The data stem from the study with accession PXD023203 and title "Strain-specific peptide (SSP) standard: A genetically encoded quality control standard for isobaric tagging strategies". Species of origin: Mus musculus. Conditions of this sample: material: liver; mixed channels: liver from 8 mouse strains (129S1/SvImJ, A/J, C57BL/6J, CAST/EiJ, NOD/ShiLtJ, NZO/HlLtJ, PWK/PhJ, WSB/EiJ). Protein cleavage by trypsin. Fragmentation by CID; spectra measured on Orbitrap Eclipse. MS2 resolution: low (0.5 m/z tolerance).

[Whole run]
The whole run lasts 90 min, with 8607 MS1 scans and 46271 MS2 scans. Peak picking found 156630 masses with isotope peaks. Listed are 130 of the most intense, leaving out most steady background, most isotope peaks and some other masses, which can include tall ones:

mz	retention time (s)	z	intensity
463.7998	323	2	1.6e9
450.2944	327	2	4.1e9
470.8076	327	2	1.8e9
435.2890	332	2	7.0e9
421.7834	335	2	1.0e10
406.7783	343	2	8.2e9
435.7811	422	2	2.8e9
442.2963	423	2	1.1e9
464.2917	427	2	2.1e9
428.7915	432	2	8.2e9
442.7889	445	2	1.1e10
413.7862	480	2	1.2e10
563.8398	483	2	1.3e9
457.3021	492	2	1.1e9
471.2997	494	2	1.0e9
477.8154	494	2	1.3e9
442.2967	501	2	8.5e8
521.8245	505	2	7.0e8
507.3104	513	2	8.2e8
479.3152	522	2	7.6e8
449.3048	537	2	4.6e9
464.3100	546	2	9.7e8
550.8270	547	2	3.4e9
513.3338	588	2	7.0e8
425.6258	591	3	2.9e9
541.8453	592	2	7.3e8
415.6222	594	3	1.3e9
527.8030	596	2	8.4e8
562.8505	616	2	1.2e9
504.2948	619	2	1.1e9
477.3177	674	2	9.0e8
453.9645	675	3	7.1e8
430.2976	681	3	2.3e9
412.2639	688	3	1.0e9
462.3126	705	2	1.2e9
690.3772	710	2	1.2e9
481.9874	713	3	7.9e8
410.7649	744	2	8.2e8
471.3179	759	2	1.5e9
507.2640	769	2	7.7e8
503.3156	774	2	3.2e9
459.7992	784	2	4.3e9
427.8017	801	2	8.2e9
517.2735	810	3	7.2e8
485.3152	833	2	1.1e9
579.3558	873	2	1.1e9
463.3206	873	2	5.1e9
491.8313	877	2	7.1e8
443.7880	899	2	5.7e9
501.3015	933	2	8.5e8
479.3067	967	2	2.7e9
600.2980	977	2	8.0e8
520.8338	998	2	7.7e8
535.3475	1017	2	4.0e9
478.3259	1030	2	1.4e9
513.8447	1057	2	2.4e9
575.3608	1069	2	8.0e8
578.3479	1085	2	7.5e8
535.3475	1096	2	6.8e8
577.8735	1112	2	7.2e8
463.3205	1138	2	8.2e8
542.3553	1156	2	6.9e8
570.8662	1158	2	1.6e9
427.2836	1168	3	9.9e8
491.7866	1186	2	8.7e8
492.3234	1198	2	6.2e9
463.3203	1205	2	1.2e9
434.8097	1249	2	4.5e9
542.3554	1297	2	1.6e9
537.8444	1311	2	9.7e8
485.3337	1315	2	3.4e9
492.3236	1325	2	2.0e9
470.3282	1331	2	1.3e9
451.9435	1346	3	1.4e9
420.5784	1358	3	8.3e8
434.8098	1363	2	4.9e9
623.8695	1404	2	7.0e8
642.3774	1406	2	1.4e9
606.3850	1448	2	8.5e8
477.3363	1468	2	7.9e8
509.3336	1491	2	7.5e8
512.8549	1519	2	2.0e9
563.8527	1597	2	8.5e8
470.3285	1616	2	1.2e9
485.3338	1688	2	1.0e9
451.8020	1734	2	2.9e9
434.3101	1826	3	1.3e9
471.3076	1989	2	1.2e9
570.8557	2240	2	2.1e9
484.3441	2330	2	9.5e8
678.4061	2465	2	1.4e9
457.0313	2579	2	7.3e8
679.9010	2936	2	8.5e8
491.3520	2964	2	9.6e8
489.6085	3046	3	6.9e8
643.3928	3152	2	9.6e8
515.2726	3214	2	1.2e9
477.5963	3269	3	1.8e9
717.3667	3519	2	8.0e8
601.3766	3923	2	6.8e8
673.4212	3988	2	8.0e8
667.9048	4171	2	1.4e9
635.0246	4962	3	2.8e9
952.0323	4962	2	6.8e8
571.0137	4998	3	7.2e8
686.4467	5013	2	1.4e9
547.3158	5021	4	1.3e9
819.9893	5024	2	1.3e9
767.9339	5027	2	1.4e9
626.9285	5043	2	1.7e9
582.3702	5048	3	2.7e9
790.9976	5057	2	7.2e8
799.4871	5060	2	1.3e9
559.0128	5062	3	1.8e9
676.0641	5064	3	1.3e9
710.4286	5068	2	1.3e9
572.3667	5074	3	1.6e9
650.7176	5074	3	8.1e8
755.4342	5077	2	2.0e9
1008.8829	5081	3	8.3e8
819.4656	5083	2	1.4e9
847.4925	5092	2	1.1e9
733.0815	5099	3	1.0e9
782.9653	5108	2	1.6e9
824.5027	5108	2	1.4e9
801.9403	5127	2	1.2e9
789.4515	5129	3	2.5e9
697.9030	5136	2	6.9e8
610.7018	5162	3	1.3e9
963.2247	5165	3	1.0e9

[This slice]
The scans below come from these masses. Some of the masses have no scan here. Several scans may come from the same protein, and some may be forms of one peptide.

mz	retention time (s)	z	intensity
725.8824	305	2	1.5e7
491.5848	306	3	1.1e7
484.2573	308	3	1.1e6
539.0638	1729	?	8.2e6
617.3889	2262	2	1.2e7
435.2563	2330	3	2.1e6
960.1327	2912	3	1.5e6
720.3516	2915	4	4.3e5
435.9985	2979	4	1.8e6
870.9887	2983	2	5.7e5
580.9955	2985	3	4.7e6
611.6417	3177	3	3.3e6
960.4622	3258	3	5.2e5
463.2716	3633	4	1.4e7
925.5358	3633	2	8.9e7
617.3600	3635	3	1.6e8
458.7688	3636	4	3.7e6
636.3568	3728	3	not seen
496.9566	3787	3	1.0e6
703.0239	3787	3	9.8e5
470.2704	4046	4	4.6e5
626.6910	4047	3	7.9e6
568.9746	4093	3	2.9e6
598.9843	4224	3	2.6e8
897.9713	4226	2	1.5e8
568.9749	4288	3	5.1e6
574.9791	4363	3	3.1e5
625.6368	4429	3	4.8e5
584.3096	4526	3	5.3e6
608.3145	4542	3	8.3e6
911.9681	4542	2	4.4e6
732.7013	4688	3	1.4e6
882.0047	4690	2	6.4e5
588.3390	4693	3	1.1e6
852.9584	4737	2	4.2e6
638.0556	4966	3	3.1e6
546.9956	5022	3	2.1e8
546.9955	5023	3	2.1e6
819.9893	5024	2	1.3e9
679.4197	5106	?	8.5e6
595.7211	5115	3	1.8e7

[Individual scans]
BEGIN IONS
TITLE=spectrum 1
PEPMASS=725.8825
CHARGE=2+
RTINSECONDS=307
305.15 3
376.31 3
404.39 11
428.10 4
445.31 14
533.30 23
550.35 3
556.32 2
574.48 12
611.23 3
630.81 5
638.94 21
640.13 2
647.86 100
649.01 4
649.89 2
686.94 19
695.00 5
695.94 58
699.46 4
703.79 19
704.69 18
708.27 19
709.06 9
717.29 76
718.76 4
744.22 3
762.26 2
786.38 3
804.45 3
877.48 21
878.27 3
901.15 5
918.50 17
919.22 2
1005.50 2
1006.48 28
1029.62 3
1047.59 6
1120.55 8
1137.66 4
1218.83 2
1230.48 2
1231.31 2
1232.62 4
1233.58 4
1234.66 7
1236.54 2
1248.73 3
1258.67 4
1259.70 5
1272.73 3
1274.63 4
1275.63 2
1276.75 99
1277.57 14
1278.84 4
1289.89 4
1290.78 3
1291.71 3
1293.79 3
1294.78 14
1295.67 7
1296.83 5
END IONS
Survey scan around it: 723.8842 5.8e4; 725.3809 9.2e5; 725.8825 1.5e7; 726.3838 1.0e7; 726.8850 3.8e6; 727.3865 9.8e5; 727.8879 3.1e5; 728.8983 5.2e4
Call: [+304.2071]-VENTEENRR
P(correct): 99%
Other contenders: none found
From: Fructose-bisphosphate aldolase B (Aldob, Q91Y97) (or a close relative)
Ions assigned:
mz,ion
1276.75,b(8)+
717.29,parent-H2O++
1006.48,b(6)+
533.30,b(2)+
638.94,b(8)++
877.48,b(5)+
918.50,y(7)+
1277.57,b(8)+ 13C
445.31,y(3)+
574.48,y(4)+
404.39,b(1)+
1120.55,b(7)+
1047.59,y(8)+
1259.70,b(8)-NH3+
1258.67,b(8)-H2O+
1248.73,a(8)+
786.38,y(6)-H2O+
804.45,y(6)+
376.31,a(1)+
1029.62,y(8)-H2O+
556.32,y(4)-H2O+

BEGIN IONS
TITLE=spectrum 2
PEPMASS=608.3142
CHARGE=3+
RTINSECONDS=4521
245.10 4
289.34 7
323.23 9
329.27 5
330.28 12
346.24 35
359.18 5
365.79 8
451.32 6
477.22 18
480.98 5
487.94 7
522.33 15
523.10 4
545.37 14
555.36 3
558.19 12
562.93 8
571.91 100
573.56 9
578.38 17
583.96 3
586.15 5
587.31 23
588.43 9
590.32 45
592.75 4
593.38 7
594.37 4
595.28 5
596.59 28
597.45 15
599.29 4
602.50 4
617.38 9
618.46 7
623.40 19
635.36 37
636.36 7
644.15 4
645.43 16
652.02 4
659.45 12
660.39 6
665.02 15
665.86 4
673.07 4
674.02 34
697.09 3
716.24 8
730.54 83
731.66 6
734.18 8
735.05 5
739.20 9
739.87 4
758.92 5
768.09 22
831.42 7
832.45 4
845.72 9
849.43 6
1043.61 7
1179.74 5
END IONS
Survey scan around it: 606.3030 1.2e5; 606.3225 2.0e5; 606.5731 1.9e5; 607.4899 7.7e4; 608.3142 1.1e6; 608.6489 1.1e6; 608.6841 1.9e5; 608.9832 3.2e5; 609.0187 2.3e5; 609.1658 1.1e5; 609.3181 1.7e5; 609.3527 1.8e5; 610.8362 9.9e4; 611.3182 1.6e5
Call: [+304.2071]-GILAADES[+27.9949]VGTMGNR
P(correct): 90%
Other contenders: none found
From: Fructose-bisphosphate aldolase B (Aldob, Q91Y97)
Ions assigned:
mz,ion
730.54,b(5)+
635.36,y(6)+
346.24,y(3)+
674.02,b(11)++
768.09,b(13)++
623.40,b(10)++
477.22,y(4)+
578.38,y(5)+
665.02,b(11)-H2O++
545.37,b(8)++
330.28,b(4)++
659.45,b(4)+
617.38,y(6)-H2O+
289.34,y(2)+
487.94,b(7)++
636.36,y(6)+ 13C
831.42,y(8)-H2O+
660.39,b(4)+ 13C
849.43,y(8)+
731.66,b(5)+ 13C
758.92,b(13)-H2O++
329.27,y(3)-NH3+

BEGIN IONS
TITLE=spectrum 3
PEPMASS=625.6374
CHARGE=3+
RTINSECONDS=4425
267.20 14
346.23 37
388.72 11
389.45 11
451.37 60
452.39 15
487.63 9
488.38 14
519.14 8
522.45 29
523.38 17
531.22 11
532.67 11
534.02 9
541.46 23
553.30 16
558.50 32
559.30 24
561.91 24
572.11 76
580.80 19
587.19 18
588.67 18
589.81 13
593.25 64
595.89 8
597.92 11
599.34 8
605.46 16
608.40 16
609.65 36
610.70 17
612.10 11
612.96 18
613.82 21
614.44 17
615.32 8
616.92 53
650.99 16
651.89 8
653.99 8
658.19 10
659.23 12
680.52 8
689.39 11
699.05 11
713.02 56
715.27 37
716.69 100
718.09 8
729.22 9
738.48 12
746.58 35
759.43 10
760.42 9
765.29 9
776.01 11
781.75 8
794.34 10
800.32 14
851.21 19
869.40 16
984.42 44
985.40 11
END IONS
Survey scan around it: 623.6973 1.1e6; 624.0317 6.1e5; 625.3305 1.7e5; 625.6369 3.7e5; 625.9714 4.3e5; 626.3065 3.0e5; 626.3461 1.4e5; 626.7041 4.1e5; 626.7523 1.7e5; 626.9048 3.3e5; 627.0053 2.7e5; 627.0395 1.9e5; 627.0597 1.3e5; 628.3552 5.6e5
Call: [+304.2071]-GILAADESVGT[+79.9663]MGNR
P(correct): 98%
Other contenders: none found
From: Fructose-bisphosphate aldolase B (Aldob, Q91Y97)
Ions assigned:
mz,ion
716.69,b(12)-H3PO4++
572.11,b(9)-H2O++
593.25,parent-H3PO4+++
451.37,y(8)++
346.23,y(3)+
715.27,y(6)+
609.65,b(10)++
580.80,b(9)++
851.21,b(14)++
650.99,b(11)-H3PO4++
658.19,y(5)+

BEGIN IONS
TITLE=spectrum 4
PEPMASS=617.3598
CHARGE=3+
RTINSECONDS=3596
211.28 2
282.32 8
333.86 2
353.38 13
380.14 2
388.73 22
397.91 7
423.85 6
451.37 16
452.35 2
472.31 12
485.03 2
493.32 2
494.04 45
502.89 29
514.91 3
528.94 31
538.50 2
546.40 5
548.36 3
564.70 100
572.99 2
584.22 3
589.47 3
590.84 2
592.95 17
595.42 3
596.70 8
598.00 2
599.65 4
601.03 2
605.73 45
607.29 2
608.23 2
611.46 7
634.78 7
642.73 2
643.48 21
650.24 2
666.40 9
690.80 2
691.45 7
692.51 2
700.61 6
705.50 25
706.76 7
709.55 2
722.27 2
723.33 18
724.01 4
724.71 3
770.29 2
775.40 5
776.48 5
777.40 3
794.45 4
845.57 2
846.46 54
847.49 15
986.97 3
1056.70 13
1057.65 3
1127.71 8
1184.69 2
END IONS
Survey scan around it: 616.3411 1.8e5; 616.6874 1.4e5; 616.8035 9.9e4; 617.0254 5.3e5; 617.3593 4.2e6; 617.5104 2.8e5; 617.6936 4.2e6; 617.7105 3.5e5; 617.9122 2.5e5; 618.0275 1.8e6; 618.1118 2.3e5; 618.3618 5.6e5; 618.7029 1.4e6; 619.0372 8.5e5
Call: [+304.2071]-LDQGGAPLAGTNK[+304.2071]
P(correct): 99%
Other contenders: none found
From: Fructose-bisphosphate aldolase B (Aldob, Q91Y97)
Ions assigned:
mz,ion
564.70,b(9)++
846.46,b(6)+
494.04,y(7)-H2O++
528.94,b(8)++
502.89,y(7)++
705.50,y(4)-H2O+
643.48,b(11)++ or b(3)-H2O+
723.33,y(4)+
592.95,b(10)++
451.37,y(1)+
847.49,b(6)+ 13C
1056.70,b(8)+
472.31,b(7)++
666.40,y(3)+
1127.71,b(9)+
691.45,b(12)-H2O++
397.91,y(5)++
423.85,b(6)++
776.48,y(5)-H2O+
775.40,b(5)+
794.45,y(5)+
548.36,y(2)-NH3+
777.40,y(5)-H2O+ 13C
595.42,y(10)++
452.35,y(1)+ 13C
1184.69,b(10)+

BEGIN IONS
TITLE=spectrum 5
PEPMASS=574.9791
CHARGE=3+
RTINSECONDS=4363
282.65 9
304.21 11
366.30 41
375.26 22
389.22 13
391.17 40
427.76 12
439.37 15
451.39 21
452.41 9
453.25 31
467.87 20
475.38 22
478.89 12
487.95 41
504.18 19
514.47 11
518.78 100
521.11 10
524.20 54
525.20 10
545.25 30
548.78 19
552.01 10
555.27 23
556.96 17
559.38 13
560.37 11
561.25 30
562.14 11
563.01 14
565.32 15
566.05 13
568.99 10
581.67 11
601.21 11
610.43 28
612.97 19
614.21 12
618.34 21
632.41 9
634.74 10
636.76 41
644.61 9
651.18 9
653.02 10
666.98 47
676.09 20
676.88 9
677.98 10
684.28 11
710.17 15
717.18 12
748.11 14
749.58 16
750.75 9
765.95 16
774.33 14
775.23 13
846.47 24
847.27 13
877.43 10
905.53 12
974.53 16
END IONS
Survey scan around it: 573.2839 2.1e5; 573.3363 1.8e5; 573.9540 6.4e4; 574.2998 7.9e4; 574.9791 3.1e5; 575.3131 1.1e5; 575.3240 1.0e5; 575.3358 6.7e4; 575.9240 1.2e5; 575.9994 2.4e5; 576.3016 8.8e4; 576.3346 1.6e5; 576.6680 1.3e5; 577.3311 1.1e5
Call: [+304.2071]-ETTIQGLDGLSER
P(correct): 99%
Other contenders: none found
From: Fructose-bisphosphate aldolase B (Aldob, Q91Y97)
Ions assigned:
mz,ion
524.20,b(7)++
666.98,b(10)++
487.95,y(9)++
391.17,y(3)+
561.25,y(5)+
610.43,b(9)++
846.47,y(8)+
618.34,b(3)-H2O+
467.87,b(6)++
504.18,y(4)+
974.53,y(9)+
847.27,y(8)+ 13C
562.14,y(5)+ 13C
304.21,y(2)+
877.43,b(5)+

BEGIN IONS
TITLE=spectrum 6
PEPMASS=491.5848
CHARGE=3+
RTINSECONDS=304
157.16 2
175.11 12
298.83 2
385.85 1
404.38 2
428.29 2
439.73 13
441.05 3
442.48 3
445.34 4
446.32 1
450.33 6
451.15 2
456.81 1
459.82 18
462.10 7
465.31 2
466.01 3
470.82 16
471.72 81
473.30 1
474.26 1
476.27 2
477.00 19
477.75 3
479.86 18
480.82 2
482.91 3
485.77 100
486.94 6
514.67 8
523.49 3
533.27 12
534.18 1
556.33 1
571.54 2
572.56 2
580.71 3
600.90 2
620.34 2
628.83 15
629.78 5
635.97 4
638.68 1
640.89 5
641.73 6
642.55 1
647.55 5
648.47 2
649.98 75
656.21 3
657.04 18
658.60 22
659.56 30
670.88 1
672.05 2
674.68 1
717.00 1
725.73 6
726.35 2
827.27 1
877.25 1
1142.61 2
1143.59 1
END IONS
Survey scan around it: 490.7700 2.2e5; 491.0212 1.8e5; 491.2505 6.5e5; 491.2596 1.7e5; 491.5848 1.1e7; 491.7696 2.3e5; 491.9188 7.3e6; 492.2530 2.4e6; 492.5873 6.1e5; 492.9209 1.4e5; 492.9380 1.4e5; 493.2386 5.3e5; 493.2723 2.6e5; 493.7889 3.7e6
Call: no peptide assigned

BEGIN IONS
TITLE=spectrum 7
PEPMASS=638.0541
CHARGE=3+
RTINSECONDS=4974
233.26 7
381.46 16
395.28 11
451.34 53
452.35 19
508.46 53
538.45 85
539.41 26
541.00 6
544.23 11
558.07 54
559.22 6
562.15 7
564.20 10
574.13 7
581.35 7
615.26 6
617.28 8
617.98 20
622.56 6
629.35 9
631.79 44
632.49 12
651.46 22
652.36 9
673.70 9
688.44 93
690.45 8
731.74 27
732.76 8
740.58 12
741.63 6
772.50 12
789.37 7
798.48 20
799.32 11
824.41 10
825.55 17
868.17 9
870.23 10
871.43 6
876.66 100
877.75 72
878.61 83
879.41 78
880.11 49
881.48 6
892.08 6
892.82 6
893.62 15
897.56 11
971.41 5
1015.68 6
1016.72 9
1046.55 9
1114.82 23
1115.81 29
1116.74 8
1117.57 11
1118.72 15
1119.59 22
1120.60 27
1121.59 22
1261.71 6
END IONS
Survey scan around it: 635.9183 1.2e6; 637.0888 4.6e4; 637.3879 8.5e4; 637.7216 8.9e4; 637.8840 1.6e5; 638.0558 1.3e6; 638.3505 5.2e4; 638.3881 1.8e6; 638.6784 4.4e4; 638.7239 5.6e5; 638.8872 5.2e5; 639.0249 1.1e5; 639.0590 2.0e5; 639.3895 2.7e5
Call: [+304.2071]-RTQVPEVFLSK[+304.2071]
P(correct): 99%
Other contenders: none found
From: Vitamin D-binding protein (Gc, P21614)
Ions assigned:
mz,ion
538.45,y(2)+
558.07,b(7)++
451.34,y(1)+
508.46,b(6)++
631.79,b(8)++
731.74,b(10)++
539.41,y(2)+ 13C
1114.82,b(7)+
651.46,y(3)+
798.48,y(4)+
452.35,y(1)+ 13C
772.50,b(4)-NH3+
395.28,b(4)++
799.32,y(4)+ 13C
897.56,y(5)+
544.23,b(2)-H2O+
652.36,y(3)+ 13C
690.45,b(3)+
789.37,b(4)+
622.56,b(8)-H2O++
1261.71,b(8)+
1015.68,b(6)+

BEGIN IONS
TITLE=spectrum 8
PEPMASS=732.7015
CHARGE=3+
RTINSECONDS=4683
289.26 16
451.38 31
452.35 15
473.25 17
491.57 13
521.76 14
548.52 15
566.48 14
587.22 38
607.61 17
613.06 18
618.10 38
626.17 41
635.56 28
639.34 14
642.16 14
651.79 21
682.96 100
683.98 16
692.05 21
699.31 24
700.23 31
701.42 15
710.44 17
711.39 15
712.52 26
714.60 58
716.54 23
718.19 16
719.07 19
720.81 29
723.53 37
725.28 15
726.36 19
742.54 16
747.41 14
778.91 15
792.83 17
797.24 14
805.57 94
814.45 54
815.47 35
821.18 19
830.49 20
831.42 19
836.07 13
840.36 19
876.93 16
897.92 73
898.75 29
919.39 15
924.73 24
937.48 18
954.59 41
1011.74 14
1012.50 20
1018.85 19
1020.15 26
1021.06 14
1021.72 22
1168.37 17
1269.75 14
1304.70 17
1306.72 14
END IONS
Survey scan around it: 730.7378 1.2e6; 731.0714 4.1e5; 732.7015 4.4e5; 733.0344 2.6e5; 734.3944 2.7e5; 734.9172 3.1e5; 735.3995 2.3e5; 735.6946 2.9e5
Call: [+304.2071]-SGGMSEEDATLNLNAINR
P(correct): 90%
Other contenders: none found
From: Fructose-bisphosphate aldolase B (Aldob, Q91Y97)
Ions assigned:
mz,ion
682.96,b(11)-H2O++
805.57,b(13)++
897.92,b(15)++
814.45,y(7)+
954.59,b(16)++
626.17,b(10)-H2O++
587.22,y(5)+
815.47,y(7)+ 13C
700.23,y(6)+
635.56,b(10)++
692.05,b(11)++
607.61,y(11)++
1168.37,b(9)+
473.25,y(4)+
289.26,y(2)+
701.42,y(6)+ 13C
1011.74,b(17)++

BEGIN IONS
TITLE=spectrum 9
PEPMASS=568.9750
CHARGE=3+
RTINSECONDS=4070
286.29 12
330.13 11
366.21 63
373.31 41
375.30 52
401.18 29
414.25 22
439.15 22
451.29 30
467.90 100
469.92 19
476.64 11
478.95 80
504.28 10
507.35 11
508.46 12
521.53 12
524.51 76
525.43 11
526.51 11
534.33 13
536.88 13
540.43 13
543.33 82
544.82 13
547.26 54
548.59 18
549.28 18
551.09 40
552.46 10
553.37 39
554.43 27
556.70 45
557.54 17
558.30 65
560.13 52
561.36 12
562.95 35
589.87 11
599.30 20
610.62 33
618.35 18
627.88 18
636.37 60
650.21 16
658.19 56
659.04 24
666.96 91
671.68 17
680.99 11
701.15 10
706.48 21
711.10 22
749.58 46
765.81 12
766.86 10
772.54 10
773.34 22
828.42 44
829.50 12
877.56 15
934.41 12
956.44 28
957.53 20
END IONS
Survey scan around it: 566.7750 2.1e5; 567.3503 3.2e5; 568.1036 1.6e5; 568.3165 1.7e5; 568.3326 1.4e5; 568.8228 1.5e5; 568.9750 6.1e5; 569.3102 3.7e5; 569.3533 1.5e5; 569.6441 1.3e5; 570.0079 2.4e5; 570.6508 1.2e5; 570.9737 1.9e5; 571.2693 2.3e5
Call: not identified

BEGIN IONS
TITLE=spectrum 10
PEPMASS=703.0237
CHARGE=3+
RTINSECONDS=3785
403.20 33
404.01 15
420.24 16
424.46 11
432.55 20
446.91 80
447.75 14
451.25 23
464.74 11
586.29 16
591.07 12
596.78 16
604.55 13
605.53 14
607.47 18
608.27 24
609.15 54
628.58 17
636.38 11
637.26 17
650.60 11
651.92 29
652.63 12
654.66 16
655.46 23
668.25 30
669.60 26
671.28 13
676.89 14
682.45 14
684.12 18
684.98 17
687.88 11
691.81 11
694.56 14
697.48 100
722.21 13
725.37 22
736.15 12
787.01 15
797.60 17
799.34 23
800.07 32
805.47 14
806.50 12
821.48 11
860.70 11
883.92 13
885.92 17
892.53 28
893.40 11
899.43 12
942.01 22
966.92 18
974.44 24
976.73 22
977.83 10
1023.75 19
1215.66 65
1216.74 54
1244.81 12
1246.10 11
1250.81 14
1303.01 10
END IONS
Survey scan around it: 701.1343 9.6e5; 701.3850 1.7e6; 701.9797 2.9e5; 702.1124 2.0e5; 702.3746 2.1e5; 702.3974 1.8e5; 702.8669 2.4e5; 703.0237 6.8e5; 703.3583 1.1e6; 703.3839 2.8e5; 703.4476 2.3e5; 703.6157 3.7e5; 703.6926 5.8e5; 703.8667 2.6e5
Call: [+304.2071]-VTYHSPGYVYGQFER
P(correct): 99%
Other contenders: none found
From: MLV-related proviral Env polyprotein (P10404)
Ions assigned:
mz,ion
697.48,parent-H2O+++
446.91,b(5)++
1215.66,y(10)+
1216.74,y(10)+ 13C
403.20,b(4)++
668.25,b(3)+
651.92,y(11)++
892.53,b(5)+
608.27,y(10)++
799.34,y(6)+
451.25,y(3)+
966.92,b(14)++
805.47,b(4)+
605.53,b(8)++
636.38,y(5)+
893.40,b(5)+ 13C

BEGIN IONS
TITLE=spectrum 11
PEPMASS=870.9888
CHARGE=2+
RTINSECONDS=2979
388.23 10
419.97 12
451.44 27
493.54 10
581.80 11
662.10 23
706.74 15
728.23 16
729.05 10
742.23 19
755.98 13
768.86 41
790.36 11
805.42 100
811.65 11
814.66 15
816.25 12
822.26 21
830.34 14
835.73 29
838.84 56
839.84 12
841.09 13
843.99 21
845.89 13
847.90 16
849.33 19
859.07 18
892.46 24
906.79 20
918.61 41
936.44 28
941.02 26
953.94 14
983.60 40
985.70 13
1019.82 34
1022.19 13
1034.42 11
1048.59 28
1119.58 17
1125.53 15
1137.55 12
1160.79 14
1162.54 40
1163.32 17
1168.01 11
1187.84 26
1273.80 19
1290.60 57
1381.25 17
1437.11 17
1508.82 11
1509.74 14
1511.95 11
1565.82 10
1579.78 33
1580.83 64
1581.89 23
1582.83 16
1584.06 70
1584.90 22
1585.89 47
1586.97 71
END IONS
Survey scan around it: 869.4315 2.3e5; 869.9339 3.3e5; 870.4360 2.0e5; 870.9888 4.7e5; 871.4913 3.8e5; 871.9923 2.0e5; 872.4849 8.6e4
Call: [+42.0106]-AHRFPALTPEQK[+304.2071]
P(correct): 98%
Other contenders: none found
From: Fructose-bisphosphate aldolase B (Aldob, Q91Y97)
Ions assigned:
mz,ion
805.42,y(4)+
1290.60,b(11)+
918.61,b(8)-H2O+
1162.54,b(10)+
1019.82,y(6)+
936.44,b(8)+
451.44,y(1)+
1187.84,y(8)+
906.79,y(5)+
1273.80,b(11)-NH3+
814.66,y(11)++

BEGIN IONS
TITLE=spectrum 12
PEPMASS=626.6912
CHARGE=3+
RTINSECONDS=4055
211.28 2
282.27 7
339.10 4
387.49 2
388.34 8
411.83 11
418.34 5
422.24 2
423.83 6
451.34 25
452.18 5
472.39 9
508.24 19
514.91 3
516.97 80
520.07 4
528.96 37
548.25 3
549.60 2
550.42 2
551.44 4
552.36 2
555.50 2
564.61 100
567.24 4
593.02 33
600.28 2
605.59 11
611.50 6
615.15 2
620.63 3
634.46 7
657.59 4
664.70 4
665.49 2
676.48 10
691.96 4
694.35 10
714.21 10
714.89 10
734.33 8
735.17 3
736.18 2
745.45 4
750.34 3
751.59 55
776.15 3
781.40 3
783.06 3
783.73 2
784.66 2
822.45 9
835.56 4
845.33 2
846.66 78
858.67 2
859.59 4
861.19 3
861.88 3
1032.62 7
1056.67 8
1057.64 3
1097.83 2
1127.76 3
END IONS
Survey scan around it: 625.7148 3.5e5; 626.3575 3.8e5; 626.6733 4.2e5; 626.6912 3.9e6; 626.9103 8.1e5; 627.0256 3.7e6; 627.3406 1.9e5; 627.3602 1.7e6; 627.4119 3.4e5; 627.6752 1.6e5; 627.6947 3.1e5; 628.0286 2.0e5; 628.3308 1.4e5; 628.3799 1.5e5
Against scan 4, the neutral mass is about 27.99 Da heavier. Recurring here: that scan's b(6)++, b(7)++, b(8)+, b(8)++, b(9)+, b(9)++, b(10)++ and y(1)+. Shifted by that mass, divided by the ion's charge: scan 4's y(3)+ to 694.35, y(4)+ to 751.59, y(5)+ to 822.45, y(5)++ to 411.83, y(7)++ to 516.97.
Call: [+304.2071]-LDQGGAPLAGT[+27.9949]NK[+304.2071]
P(correct): 90%
Other contenders: none found
From: Fructose-bisphosphate aldolase B (Aldob, Q91Y97)
Ions assigned:
mz,ion
564.61,b(9)++
516.97,y(7)++
846.66,b(6)+
751.59,y(4)+
528.96,b(8)++
593.02,b(10)++
451.34,y(1)+
508.24,y(7)-H2O++ or y(7)-NH3++
411.83,y(5)++
714.21,b(12)++
694.35,y(3)+
676.48,y(3)-H2O+
472.39,b(7)++
822.45,y(5)+
388.34,b(5)++
1056.67,b(8)+
1032.62,y(7)+
423.83,b(6)++
452.18,y(1)+ 13C
418.34,b(1)+
1057.64,b(8)+ 13C
1127.76,b(9)+

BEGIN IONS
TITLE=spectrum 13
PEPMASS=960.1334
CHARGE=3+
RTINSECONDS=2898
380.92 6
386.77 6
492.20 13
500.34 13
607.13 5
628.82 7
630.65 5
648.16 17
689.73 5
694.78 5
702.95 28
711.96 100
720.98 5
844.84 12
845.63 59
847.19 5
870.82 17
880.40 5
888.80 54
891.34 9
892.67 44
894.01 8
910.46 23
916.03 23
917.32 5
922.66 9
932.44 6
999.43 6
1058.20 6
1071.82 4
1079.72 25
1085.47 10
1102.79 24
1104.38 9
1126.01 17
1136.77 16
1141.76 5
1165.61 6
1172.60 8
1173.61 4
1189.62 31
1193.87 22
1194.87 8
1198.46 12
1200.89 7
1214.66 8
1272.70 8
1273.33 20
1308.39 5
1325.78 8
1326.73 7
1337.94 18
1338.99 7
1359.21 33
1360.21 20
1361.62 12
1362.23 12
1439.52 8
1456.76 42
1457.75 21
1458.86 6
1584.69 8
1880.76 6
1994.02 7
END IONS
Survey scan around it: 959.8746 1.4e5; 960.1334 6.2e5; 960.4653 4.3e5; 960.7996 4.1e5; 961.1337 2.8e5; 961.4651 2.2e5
Call: [+304.2071]-GTHNGNNPPTQPGLSPNGLNSGQMAN
P(correct): 99%
Other contenders: none found
From: Hepatic sodium/bile acid cotransporter (Slc10a1, O08705)
Ions assigned:
mz,ion
711.96,b(11)++
845.63,b(14)++
888.80,b(15)++
1456.76,y(15)+
1189.62,y(12)+
1079.72,b(19)++
1102.79,y(11)+
1193.87,b(9)+
1457.75,y(15)+ 13C
648.16,b(10)++
1136.77,b(20)++
500.34,b(7)++
1085.47,y(11)-NH3+
891.34,y(9)+
1272.70,b(23)++
1172.60,y(12)-NH3+
1194.87,b(9)+ 13C
1584.69,y(16)+
1994.02,y(20)+
999.43,b(7)+
1165.61,a(9)+
1173.61,y(12)-NH3+ 13C

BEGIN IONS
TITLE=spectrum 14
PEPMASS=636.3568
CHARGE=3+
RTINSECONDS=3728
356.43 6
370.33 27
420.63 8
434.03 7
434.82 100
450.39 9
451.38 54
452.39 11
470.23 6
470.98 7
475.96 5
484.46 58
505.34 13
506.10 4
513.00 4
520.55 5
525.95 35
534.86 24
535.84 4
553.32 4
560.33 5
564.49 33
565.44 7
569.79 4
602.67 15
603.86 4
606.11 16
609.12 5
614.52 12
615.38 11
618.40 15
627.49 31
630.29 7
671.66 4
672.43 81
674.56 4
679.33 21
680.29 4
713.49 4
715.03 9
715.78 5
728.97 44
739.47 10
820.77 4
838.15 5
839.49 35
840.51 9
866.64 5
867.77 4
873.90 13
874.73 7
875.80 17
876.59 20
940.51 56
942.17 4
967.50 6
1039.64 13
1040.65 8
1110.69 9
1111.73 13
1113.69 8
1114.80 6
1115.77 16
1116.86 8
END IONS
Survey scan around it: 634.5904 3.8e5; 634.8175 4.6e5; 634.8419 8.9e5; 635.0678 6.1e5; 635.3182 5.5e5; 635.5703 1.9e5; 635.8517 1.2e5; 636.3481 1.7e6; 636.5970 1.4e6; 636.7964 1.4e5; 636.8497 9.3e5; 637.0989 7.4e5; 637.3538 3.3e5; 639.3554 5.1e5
Call: [+304.2071]-SLPHEVTC[+57.0215]DIK[+304.2071]
P(correct): 99%
Other contenders: none found
From: Cytochrome P450 2C50 (Cyp2c50, Q91X77)
Ions assigned:
mz,ion
434.82,b(5)++
672.43,b(9)++
484.46,b(6)++
940.51,y(5)+
451.38,y(1)+
728.97,b(10)++
525.95,b(7)-H2O++
839.49,y(4)+
564.49,y(2)+
370.33,b(4)++
534.86,b(7)++
679.33,y(3)+
606.11,b(8)-H2O++
1039.64,y(6)+
505.34,b(2)+
452.39,y(1)+ 13C
739.47,b(4)+
840.51,y(4)+ 13C
1040.65,y(6)+ 13C
565.44,y(2)+ 13C
470.98,y(5)++
967.50,b(6)+
520.55,y(6)++
680.29,y(3)+ 13C

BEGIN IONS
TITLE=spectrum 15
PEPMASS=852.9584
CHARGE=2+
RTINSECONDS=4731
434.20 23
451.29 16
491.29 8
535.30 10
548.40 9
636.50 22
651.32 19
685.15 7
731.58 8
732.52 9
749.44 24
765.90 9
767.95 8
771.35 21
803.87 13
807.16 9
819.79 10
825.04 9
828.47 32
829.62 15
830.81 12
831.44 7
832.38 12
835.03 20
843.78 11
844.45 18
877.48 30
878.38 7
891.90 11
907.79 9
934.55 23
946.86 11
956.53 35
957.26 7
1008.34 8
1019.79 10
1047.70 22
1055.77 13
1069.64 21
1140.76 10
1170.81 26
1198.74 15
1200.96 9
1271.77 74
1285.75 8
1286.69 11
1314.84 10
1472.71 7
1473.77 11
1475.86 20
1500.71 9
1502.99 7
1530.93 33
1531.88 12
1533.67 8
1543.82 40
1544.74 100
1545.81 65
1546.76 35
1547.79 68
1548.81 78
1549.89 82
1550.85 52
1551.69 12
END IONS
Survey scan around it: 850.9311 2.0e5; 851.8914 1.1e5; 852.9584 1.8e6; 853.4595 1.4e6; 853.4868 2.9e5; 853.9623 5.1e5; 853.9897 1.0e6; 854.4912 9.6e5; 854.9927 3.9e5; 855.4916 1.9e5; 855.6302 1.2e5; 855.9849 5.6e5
Compared with scan 5, this peptide measures about 18.01 Da lighter. Shared peaks include scan 5's b(5)+. Moved by the same mass: scan 5's y(8)+ to 828.47, y(9)+ to 956.53.
Call: [+304.2071]-ETTIQGLD[-18.0106]GLSER
P(correct): 65%
Other contenders: [+304.2071]-ETTIQGLDGLS[-18.0106]ER - 15%; [+304.2071]-ETTIQGLDGLSE[-18.0106]R - 10%; none of these - 10%
Too few site-determining ions to place the modification firmly.
From: Fructose-bisphosphate aldolase B (Aldob, Q91Y97)
Ions assigned under the best match:
mz,ion
1271.77,y(12)+
956.53,y(9)+
1530.93,b(12)+
828.47,y(8)+
877.48,b(5)+
1170.81,y(11)+
749.44,b(4)+
934.55,b(6)+
434.20,b(1)+
1047.70,b(7)+
636.50,b(3)+
771.35,y(7)+
1069.64,y(10)+
829.62,y(8)+ 13C
1531.88,b(12)+ 13C
535.30,b(2)+
1314.84,b(10)+
731.58,b(4)-H2O+
1502.99,a(12)+
878.38,b(5)+ 13C

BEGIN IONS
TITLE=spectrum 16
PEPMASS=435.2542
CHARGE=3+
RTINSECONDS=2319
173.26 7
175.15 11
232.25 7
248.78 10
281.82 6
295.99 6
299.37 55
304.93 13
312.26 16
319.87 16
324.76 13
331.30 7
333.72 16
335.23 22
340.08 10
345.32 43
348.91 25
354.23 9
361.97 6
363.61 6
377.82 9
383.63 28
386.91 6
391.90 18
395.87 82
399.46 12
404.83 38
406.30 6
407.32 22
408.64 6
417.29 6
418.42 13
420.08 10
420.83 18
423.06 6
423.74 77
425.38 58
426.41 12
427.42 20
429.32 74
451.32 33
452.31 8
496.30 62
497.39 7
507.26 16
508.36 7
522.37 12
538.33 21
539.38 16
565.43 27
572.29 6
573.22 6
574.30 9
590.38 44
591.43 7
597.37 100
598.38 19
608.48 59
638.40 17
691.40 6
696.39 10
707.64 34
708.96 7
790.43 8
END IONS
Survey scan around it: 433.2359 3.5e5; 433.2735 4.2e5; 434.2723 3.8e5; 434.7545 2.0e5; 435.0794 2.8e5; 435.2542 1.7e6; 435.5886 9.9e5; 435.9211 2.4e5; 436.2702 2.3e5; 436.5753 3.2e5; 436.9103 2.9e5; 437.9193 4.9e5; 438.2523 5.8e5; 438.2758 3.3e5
Call: [+304.2071]-MATVTALHR
P(correct): 99%
Other contenders: none found
From: Fructose-bisphosphate aldolase B (Aldob, Q91Y97)
Ions assigned:
mz,ion
597.37,y(5)+
395.87,b(5)-H2O++
429.32,parent-H2O+++
496.30,y(4)+
608.48,b(3)+
425.38,y(3)+
299.37,y(5)++
590.38,b(3)-H2O+
345.32,b(4)-H2O++
404.83,b(5)++
707.64,b(4)+
565.43,b(8)++
348.91,y(6)++
407.32,y(3)-H2O+
598.38,y(5)+ 13C
312.26,y(2)+
507.26,b(2)+
399.46,y(7)++
426.41,y(3)+ 13C
175.15,y(1)+
248.78,y(4)++
696.39,y(6)+
354.23,b(4)++
497.39,y(4)+ 13C
591.43,b(3)-H2O+ 13C
508.36,b(2)+ 13C

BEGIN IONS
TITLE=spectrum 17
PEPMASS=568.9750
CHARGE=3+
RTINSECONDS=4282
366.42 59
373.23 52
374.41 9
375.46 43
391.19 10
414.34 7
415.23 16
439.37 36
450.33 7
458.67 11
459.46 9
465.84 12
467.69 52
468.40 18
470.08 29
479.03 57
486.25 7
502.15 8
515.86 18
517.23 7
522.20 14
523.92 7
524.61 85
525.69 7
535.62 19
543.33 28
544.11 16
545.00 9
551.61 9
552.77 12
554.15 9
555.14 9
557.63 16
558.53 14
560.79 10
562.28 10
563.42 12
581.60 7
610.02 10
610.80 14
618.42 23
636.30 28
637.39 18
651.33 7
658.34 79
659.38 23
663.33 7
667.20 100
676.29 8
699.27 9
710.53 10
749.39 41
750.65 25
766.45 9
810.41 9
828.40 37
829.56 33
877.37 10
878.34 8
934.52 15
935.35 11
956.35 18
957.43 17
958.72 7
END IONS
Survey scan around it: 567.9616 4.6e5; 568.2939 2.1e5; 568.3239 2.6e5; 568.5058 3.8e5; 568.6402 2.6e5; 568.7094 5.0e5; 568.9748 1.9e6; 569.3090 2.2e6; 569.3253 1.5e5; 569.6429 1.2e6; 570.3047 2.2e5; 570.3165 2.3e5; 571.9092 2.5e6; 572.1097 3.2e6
Call: no confident match

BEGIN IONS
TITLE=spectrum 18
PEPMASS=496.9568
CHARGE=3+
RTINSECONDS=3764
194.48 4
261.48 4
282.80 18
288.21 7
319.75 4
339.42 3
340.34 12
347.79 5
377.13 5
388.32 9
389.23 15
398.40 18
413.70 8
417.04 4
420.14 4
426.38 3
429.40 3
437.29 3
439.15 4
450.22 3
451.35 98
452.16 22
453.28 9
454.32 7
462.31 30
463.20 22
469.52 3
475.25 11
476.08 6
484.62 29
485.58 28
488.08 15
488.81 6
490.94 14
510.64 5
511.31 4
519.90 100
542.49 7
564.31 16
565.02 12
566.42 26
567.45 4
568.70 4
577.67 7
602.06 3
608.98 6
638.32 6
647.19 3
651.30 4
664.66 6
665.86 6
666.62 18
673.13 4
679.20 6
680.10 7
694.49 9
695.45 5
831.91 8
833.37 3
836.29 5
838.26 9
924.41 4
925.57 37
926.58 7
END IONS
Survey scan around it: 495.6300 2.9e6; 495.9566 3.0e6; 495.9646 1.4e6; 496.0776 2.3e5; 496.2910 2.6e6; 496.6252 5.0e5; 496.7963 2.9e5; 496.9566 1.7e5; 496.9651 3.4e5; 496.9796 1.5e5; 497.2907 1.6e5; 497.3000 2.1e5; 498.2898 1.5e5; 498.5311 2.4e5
Call: [+304.2071]-GIYDGDLK[+304.2071]
P(correct): 95%
Other contenders: none found
From: Hepatic sodium/bile acid cotransporter (Slc10a1, O08705)
Ions assigned:
mz,ion
519.90,b(7)++
451.35,y(1)+
925.57,b(6)+
452.16,y(1)+ 13C
282.80,y(2)++
564.31,y(2)+ or y(7)++
490.94,parent-H2O+++
340.34,y(3)++
475.25,b(2)+
926.58,b(6)+ 13C
638.32,b(3)+
426.38,y(5)++

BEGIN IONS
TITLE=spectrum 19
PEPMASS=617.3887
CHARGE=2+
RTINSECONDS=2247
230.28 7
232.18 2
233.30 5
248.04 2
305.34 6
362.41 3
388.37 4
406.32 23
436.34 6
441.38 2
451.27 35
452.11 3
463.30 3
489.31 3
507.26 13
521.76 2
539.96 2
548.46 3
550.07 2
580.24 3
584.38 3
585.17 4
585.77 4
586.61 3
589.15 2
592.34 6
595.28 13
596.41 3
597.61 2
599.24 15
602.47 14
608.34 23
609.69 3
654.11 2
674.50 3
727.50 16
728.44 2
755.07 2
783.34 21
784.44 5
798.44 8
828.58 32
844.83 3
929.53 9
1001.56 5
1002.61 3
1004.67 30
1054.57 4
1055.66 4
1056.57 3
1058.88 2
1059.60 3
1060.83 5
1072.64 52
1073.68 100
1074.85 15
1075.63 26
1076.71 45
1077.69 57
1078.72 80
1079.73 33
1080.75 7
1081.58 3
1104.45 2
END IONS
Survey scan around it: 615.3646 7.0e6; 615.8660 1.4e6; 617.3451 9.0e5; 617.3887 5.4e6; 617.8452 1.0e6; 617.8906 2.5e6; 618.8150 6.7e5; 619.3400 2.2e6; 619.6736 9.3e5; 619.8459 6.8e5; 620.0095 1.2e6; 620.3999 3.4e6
Call: no peptide assigned

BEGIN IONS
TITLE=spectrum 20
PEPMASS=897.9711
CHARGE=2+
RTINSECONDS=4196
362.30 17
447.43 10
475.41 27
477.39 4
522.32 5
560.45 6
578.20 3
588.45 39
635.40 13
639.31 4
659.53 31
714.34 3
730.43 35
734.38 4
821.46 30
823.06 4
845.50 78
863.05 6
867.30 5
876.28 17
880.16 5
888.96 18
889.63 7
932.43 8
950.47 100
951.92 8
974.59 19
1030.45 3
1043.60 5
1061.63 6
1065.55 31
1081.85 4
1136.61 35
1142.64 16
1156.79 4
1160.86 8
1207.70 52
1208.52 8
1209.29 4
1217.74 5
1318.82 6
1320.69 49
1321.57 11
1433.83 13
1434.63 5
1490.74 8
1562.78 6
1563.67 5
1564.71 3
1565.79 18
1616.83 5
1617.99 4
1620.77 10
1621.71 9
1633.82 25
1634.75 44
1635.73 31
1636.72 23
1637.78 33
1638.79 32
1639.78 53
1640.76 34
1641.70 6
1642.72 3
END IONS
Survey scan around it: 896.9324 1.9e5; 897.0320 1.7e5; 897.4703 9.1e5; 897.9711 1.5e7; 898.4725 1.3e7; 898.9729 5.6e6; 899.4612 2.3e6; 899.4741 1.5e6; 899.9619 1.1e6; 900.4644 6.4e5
Relative to scan 2, this peptide measures about 27.99 Da lighter. The peaks in common include that scan's b(4)+, b(5)+, y(4)+, y(5)+ and y(6)+. Shifted by that mass: scan 2's y(8)+ to 821.46.
Call: [+304.2071]-GILAADESVGTMGNR
P(correct): 99%
Other contenders: none found
From: Fructose-bisphosphate aldolase B (Aldob, Q91Y97)
Ions assigned:
mz,ion
950.47,y(9)+
845.50,b(6)+
1207.70,y(12)+
1320.69,y(13)+
588.45,b(3)+
730.43,b(5)+
1136.61,y(11)+
659.53,b(4)+
1065.55,y(10)+
821.46,y(8)+
475.41,b(2)+
974.59,b(7)+
888.96,parent-H2O++
362.30,b(1)+
1142.64,b(9)-H2O+
635.40,y(6)+
1433.83,y(14)+
1321.57,y(13)+ 13C
1620.77,b(14)+
447.43,a(2)+
1621.71,b(14)+ 13C
1208.52,y(12)+ 13C
1160.86,b(9)+
932.43,y(9)-H2O+
1061.63,b(8)+
1318.82,b(11)+
560.45,a(3)+
1043.60,b(8)-H2O+
1434.63,y(14)+ 13C
1217.74,b(10)+
477.39,y(4)+
734.38,y(7)+
578.20,y(5)+

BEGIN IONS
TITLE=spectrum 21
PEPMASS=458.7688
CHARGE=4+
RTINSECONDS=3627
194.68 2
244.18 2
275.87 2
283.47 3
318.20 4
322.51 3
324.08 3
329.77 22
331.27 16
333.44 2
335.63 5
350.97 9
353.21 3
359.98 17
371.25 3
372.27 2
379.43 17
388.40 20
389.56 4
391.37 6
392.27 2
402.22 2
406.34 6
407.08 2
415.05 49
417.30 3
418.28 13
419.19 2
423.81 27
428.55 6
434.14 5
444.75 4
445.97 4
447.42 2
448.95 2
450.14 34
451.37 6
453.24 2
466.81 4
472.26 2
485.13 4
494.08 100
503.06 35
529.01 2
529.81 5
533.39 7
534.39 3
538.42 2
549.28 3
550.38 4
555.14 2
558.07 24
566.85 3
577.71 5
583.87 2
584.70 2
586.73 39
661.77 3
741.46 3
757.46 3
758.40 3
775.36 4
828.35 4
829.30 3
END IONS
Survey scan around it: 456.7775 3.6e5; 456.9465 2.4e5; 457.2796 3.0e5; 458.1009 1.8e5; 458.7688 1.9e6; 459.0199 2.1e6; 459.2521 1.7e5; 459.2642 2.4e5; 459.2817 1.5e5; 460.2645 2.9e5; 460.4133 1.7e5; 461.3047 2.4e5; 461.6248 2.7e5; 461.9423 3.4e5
Call: no reliable match

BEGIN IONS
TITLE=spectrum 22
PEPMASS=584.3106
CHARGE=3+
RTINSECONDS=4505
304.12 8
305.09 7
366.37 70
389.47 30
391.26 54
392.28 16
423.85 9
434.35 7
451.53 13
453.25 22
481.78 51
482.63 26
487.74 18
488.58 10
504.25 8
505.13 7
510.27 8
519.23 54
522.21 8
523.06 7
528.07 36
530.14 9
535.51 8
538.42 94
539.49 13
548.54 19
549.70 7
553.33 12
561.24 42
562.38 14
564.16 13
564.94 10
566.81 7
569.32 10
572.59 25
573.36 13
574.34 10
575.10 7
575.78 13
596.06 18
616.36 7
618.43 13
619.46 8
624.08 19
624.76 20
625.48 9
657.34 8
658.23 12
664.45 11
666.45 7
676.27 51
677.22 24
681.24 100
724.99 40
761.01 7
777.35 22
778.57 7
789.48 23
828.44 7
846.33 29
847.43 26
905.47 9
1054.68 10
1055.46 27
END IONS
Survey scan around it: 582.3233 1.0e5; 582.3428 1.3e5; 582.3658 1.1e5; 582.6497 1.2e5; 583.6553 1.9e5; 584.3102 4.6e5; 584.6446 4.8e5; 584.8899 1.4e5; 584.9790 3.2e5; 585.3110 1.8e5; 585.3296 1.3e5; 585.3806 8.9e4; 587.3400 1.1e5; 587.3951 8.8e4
Compared with scan 5, this peptide measures about 27.99 Da heavier. The peaks in common include scan 5's y(2)+, y(3)+, y(4)+, y(5)+, y(8)+ and y(9)++. Moved by the same mass, divided by the ion's charge: that scan's b(5)+ to 905.47, b(6)++ to 481.78, b(7)++ to 538.42, b(9)++ to 624.76, b(10)++ to 681.24.
Call: [+304.2071]-ETT[+27.9949]IQGLDGLSER
P(correct): 60%
Other contenders: [+304.2071]-ET[+27.9949]TIQGLDGLSER - 25%; none of these - 15%
Too few site-determining ions to place the modification firmly.
From: Fructose-bisphosphate aldolase B (Aldob, Q91Y97)
Ions assigned under the best match:
mz,ion
681.24,b(10)++
538.42,b(7)++
391.26,y(3)+
676.27,y(6)+
481.78,b(6)++
561.24,y(5)+
846.33,y(8)+
677.22,y(6)+ 13C
777.35,b(4)+
624.76,b(9)++
596.06,b(8)++
487.74,y(9)++
392.28,y(3)+ 13C
562.38,y(5)+ 13C
658.23,y(6)-H2O+
664.45,b(3)+
905.47,b(5)+
423.85,y(8)++
304.12,y(2)+
504.25,y(4)+
828.44,y(8)-H2O+
434.35,b(1)+

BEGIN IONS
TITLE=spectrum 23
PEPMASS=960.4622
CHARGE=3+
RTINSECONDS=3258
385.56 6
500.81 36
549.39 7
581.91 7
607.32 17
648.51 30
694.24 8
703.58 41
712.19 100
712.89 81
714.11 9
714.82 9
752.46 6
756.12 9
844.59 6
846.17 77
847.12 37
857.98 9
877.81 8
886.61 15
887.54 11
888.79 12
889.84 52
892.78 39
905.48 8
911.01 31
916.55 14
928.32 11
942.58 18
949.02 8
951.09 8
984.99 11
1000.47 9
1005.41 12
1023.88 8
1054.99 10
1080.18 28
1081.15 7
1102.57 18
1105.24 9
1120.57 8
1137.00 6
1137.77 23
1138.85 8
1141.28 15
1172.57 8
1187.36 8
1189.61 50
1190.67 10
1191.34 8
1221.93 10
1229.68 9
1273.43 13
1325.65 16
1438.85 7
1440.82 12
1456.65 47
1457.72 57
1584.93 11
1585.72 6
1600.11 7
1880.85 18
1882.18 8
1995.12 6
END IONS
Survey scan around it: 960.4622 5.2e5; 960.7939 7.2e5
Compared with scan 13, this peptide measures about 0.99 Da heavier. Recurring here: that scan's b(10)++, b(11)++, b(19)++, b(20)++, y(11)+, y(12)+, y(15)+ and y(16)+.
Call: [+304.2071]-GTHN[+0.9840]GNNPPTQPGLSPNGLNSGQMAN
P(correct): 70%
Other contenders: [+304.2071]-GTHNGN[+0.9840]NPPTQPGLSPNGLNSGQMAN - 15%; none of these - 15%
Too few site-determining ions to place the modification firmly.
From: Hepatic sodium/bile acid cotransporter (Slc10a1, O08705)
Ions assigned under the best match:
mz,ion
712.19,b(11)++
846.17,b(14)++
889.84,b(15)++
1189.61,y(12)+
1456.65,y(15)+
500.81,b(7)++
648.51,b(10)++
1080.18,b(19)++
1102.57,y(11)+
607.32,y(6)+
886.61,b(6)+
1273.43,b(23)++
1005.41,y(10)+
1584.93,y(16)+
887.54,b(6)+ 13C
1190.67,y(12)+ 13C
1000.47,b(7)+
1023.88,b(18)++
1172.57,y(12)-NH3+
1438.85,y(15)-H2O+
549.39,b(8)++
1137.00,b(20)++

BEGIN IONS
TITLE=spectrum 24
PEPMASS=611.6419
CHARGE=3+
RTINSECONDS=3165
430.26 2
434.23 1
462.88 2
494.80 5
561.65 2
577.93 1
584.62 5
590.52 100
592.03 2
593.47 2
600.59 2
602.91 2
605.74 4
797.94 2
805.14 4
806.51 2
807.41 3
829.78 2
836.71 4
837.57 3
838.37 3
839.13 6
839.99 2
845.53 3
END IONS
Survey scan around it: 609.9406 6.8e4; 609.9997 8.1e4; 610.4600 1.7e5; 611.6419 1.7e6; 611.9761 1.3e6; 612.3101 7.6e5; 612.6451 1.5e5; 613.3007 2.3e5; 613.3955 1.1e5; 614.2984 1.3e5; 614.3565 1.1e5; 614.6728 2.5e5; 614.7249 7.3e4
Call: [+304.2071]-GILAADESVGTM[+15.9949]GNR + a sodium ion in place of a proton (+21.982 Da) (site open)
P(correct): 40%
Other contenders: none of these - 60%
From: Fructose-bisphosphate aldolase B (Aldob, Q91Y97), if the peptide is right
Ions assigned:
mz,ion
494.80,y(9)++
605.74,parent-H2O+++
845.53,b(6)+

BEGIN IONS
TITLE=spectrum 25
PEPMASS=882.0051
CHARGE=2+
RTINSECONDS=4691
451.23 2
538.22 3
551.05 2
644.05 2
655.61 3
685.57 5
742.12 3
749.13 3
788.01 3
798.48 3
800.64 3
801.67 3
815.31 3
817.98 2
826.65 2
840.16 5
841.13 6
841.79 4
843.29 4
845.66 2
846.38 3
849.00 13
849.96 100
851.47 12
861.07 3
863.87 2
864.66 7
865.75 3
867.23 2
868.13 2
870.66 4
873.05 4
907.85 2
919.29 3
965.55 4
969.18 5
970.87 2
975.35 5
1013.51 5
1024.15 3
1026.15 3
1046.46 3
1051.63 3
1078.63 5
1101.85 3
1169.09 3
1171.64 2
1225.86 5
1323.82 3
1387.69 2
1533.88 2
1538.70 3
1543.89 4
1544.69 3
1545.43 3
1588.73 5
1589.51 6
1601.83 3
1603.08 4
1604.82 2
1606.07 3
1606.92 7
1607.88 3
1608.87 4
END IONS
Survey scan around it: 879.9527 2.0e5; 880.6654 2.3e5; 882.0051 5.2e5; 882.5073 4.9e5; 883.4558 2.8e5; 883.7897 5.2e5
Call: [+304.2071]-ATNGM[+15.9949]GIIFSK[+304.2071]
P(correct): 90%
Other contenders: none found
From: Cytochrome P450 2C50 (Cyp2c50, Q91X77)
Ions assigned:
mz,ion
685.57,y(3)+
1078.63,b(8)+
1225.86,b(9)+
965.55,b(7)+
798.48,y(4)+
1387.69,y(10)+

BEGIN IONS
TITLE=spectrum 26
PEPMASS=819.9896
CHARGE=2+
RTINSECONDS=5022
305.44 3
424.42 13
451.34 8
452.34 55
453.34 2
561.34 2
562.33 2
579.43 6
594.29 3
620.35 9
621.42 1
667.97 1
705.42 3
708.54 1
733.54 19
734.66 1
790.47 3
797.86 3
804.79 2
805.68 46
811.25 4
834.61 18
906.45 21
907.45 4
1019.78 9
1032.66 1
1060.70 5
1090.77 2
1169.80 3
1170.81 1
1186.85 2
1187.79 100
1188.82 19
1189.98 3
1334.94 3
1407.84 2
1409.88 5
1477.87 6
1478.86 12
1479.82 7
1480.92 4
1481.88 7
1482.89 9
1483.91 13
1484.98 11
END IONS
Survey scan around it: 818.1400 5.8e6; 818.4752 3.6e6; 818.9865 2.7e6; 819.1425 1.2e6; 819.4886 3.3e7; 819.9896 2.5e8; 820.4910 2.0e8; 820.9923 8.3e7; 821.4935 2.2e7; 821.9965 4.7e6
Compared with scan 11, the neutral mass is about 102.00 Da lighter. Recurring here: scan 11's y(1)+, y(4)+, y(5)+, y(6)+ and y(8)+. Moved by the same mass: scan 11's b(8)+ to 834.61 (b(5)+ here), b(10)+ to 1060.70 (b(7)+ here).
Call: [+304.2071]-FPALTPEQK[+304.2071]
P(correct): 99%
Other contenders: none found
From: Fructose-bisphosphate aldolase B (Aldob, Q91Y97)
Ions assigned:
mz,ion
1187.79,y(8)+
452.34,b(1)+
805.68,y(4)+
906.45,y(5)+
733.54,b(4)+
834.61,b(5)+
424.42,a(1)+
1019.78,y(6)+
620.35,b(3)+
451.34,y(1)+
579.43,y(2)+
1060.70,b(7)+
811.25,parent-H2O++
907.45,y(5)+ 13C
1169.80,y(8)-H2O+
453.34,b(1)+ 13C
1090.77,y(7)+
734.66,b(4)+ 13C
708.54,y(3)+
621.42,b(3)+ 13C

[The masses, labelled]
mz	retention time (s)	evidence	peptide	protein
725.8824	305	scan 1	[+304.2071]-VENTEENRR	Aldob (or a close relative)
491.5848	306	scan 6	unassigned	-
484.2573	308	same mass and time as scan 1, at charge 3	[+304.2071]-VENTEENRR	Aldob (or a close relative)
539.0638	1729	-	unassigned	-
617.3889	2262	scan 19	unassigned	-
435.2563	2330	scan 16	[+304.2071]-MATVTALHR	Aldob
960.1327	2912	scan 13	[+304.2071]-GTHNGNNPPTQPGLSPNGLNSGQMAN	Slc10a1
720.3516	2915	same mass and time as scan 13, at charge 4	[+304.2071]-GTHNGNNPPTQPGLSPNGLNSGQMAN	Slc10a1
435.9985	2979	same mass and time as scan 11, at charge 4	[+42.0106]-AHRFPALTPEQK[+304.2071]	Aldob
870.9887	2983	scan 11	[+42.0106]-AHRFPALTPEQK[+304.2071]	Aldob
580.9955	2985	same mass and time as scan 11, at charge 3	[+42.0106]-AHRFPALTPEQK[+304.2071]	Aldob
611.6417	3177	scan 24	[+304.2071]-GILAADESVGTM[+15.9949]GNR and a sodium ion in place of a proton (+21.982 Da), position not fixed by the fragments (only a guess)	Aldob, if the peptide is right
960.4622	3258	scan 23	[+304.2071]-GTHN[+0.9840]GNNPPTQPGLSPNGLNSGQMAN (site uncertain)	Slc10a1
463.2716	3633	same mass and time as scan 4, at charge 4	[+304.2071]-LDQGGAPLAGTNK[+304.2071]	Aldob
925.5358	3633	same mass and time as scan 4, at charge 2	[+304.2071]-LDQGGAPLAGTNK[+304.2071]	Aldob
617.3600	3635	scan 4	[+304.2071]-LDQGGAPLAGTNK[+304.2071]	Aldob
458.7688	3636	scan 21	unassigned	-
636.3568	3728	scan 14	[+304.2071]-SLPHEVTC[+57.0215]DIK[+304.2071]	Cyp2c50
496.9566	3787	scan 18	[+304.2071]-GIYDGDLK[+304.2071]	Slc10a1
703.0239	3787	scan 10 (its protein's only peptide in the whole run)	[+304.2071]-VTYHSPGYVYGQFER	MLV-related proviral Env polyprotein (P10404) (rests on one peptide)
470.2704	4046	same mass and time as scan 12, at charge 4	[+304.2071]-LDQGGAPLAGT[+27.9949]NK[+304.2071]	Aldob
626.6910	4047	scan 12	[+304.2071]-LDQGGAPLAGT[+27.9949]NK[+304.2071]	Aldob
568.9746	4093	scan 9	unassigned	-
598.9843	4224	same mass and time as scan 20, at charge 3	[+304.2071]-GILAADESVGTMGNR	Aldob
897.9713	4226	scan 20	[+304.2071]-GILAADESVGTMGNR	Aldob
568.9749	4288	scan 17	unassigned	-
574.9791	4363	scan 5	[+304.2071]-ETTIQGLDGLSER	Aldob
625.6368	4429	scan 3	[+304.2071]-GILAADESVGT[+79.9663]MGNR	Aldob
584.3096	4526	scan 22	[+304.2071]-ETT[+27.9949]IQGLDGLSER (site uncertain)	Aldob
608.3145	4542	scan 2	[+304.2071]-GILAADES[+27.9949]VGTMGNR	Aldob
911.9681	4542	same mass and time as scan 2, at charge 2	[+304.2071]-GILAADES[+27.9949]VGTMGNR	Aldob
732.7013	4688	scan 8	[+304.2071]-SGGMSEEDATLNLNAINR	Aldob
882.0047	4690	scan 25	[+304.2071]-ATNGM[+15.9949]GIIFSK[+304.2071]	Cyp2c50
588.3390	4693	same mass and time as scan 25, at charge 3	[+304.2071]-ATNGM[+15.9949]GIIFSK[+304.2071]	Cyp2c50
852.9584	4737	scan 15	[+304.2071]-ETTIQGLD[-18.0106]GLSER (site uncertain)	Aldob
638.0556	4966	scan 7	[+304.2071]-RTQVPEVFLSK[+304.2071]	Gc
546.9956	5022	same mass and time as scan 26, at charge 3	[+304.2071]-FPALTPEQK[+304.2071]	Aldob
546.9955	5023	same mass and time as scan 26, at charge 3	[+304.2071]-FPALTPEQK[+304.2071]	Aldob
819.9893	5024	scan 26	[+304.2071]-FPALTPEQK[+304.2071]	Aldob
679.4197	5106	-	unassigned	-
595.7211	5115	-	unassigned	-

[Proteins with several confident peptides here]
- Scans 1, 2, 3, 4, 5, 8, 11, 12, 15, 16, 20, 22 and 26: 8 peptides of Fructose-bisphosphate aldolase B (Aldob, Q91Y97). These scans cover residues 2-13, 29-43, 49-57, 109-134, 251-259 and 272-289 of its 364 residues. 1 of the peptides could also come from a close relative. Scan 24 may belong here too.
- Scans 13, 18 and 23: 2 peptides of Hepatic sodium/bile acid cotransporter (Slc10a1, O08705). These scans cover residues 144-151 and 337-362 of its 362 residues.
- Scans 14 and 25: 2 peptides of Cytochrome P450 2C50 (Cyp2c50, Q91X77). These scans cover residues 106-116 and 365-375 of its 490 residues.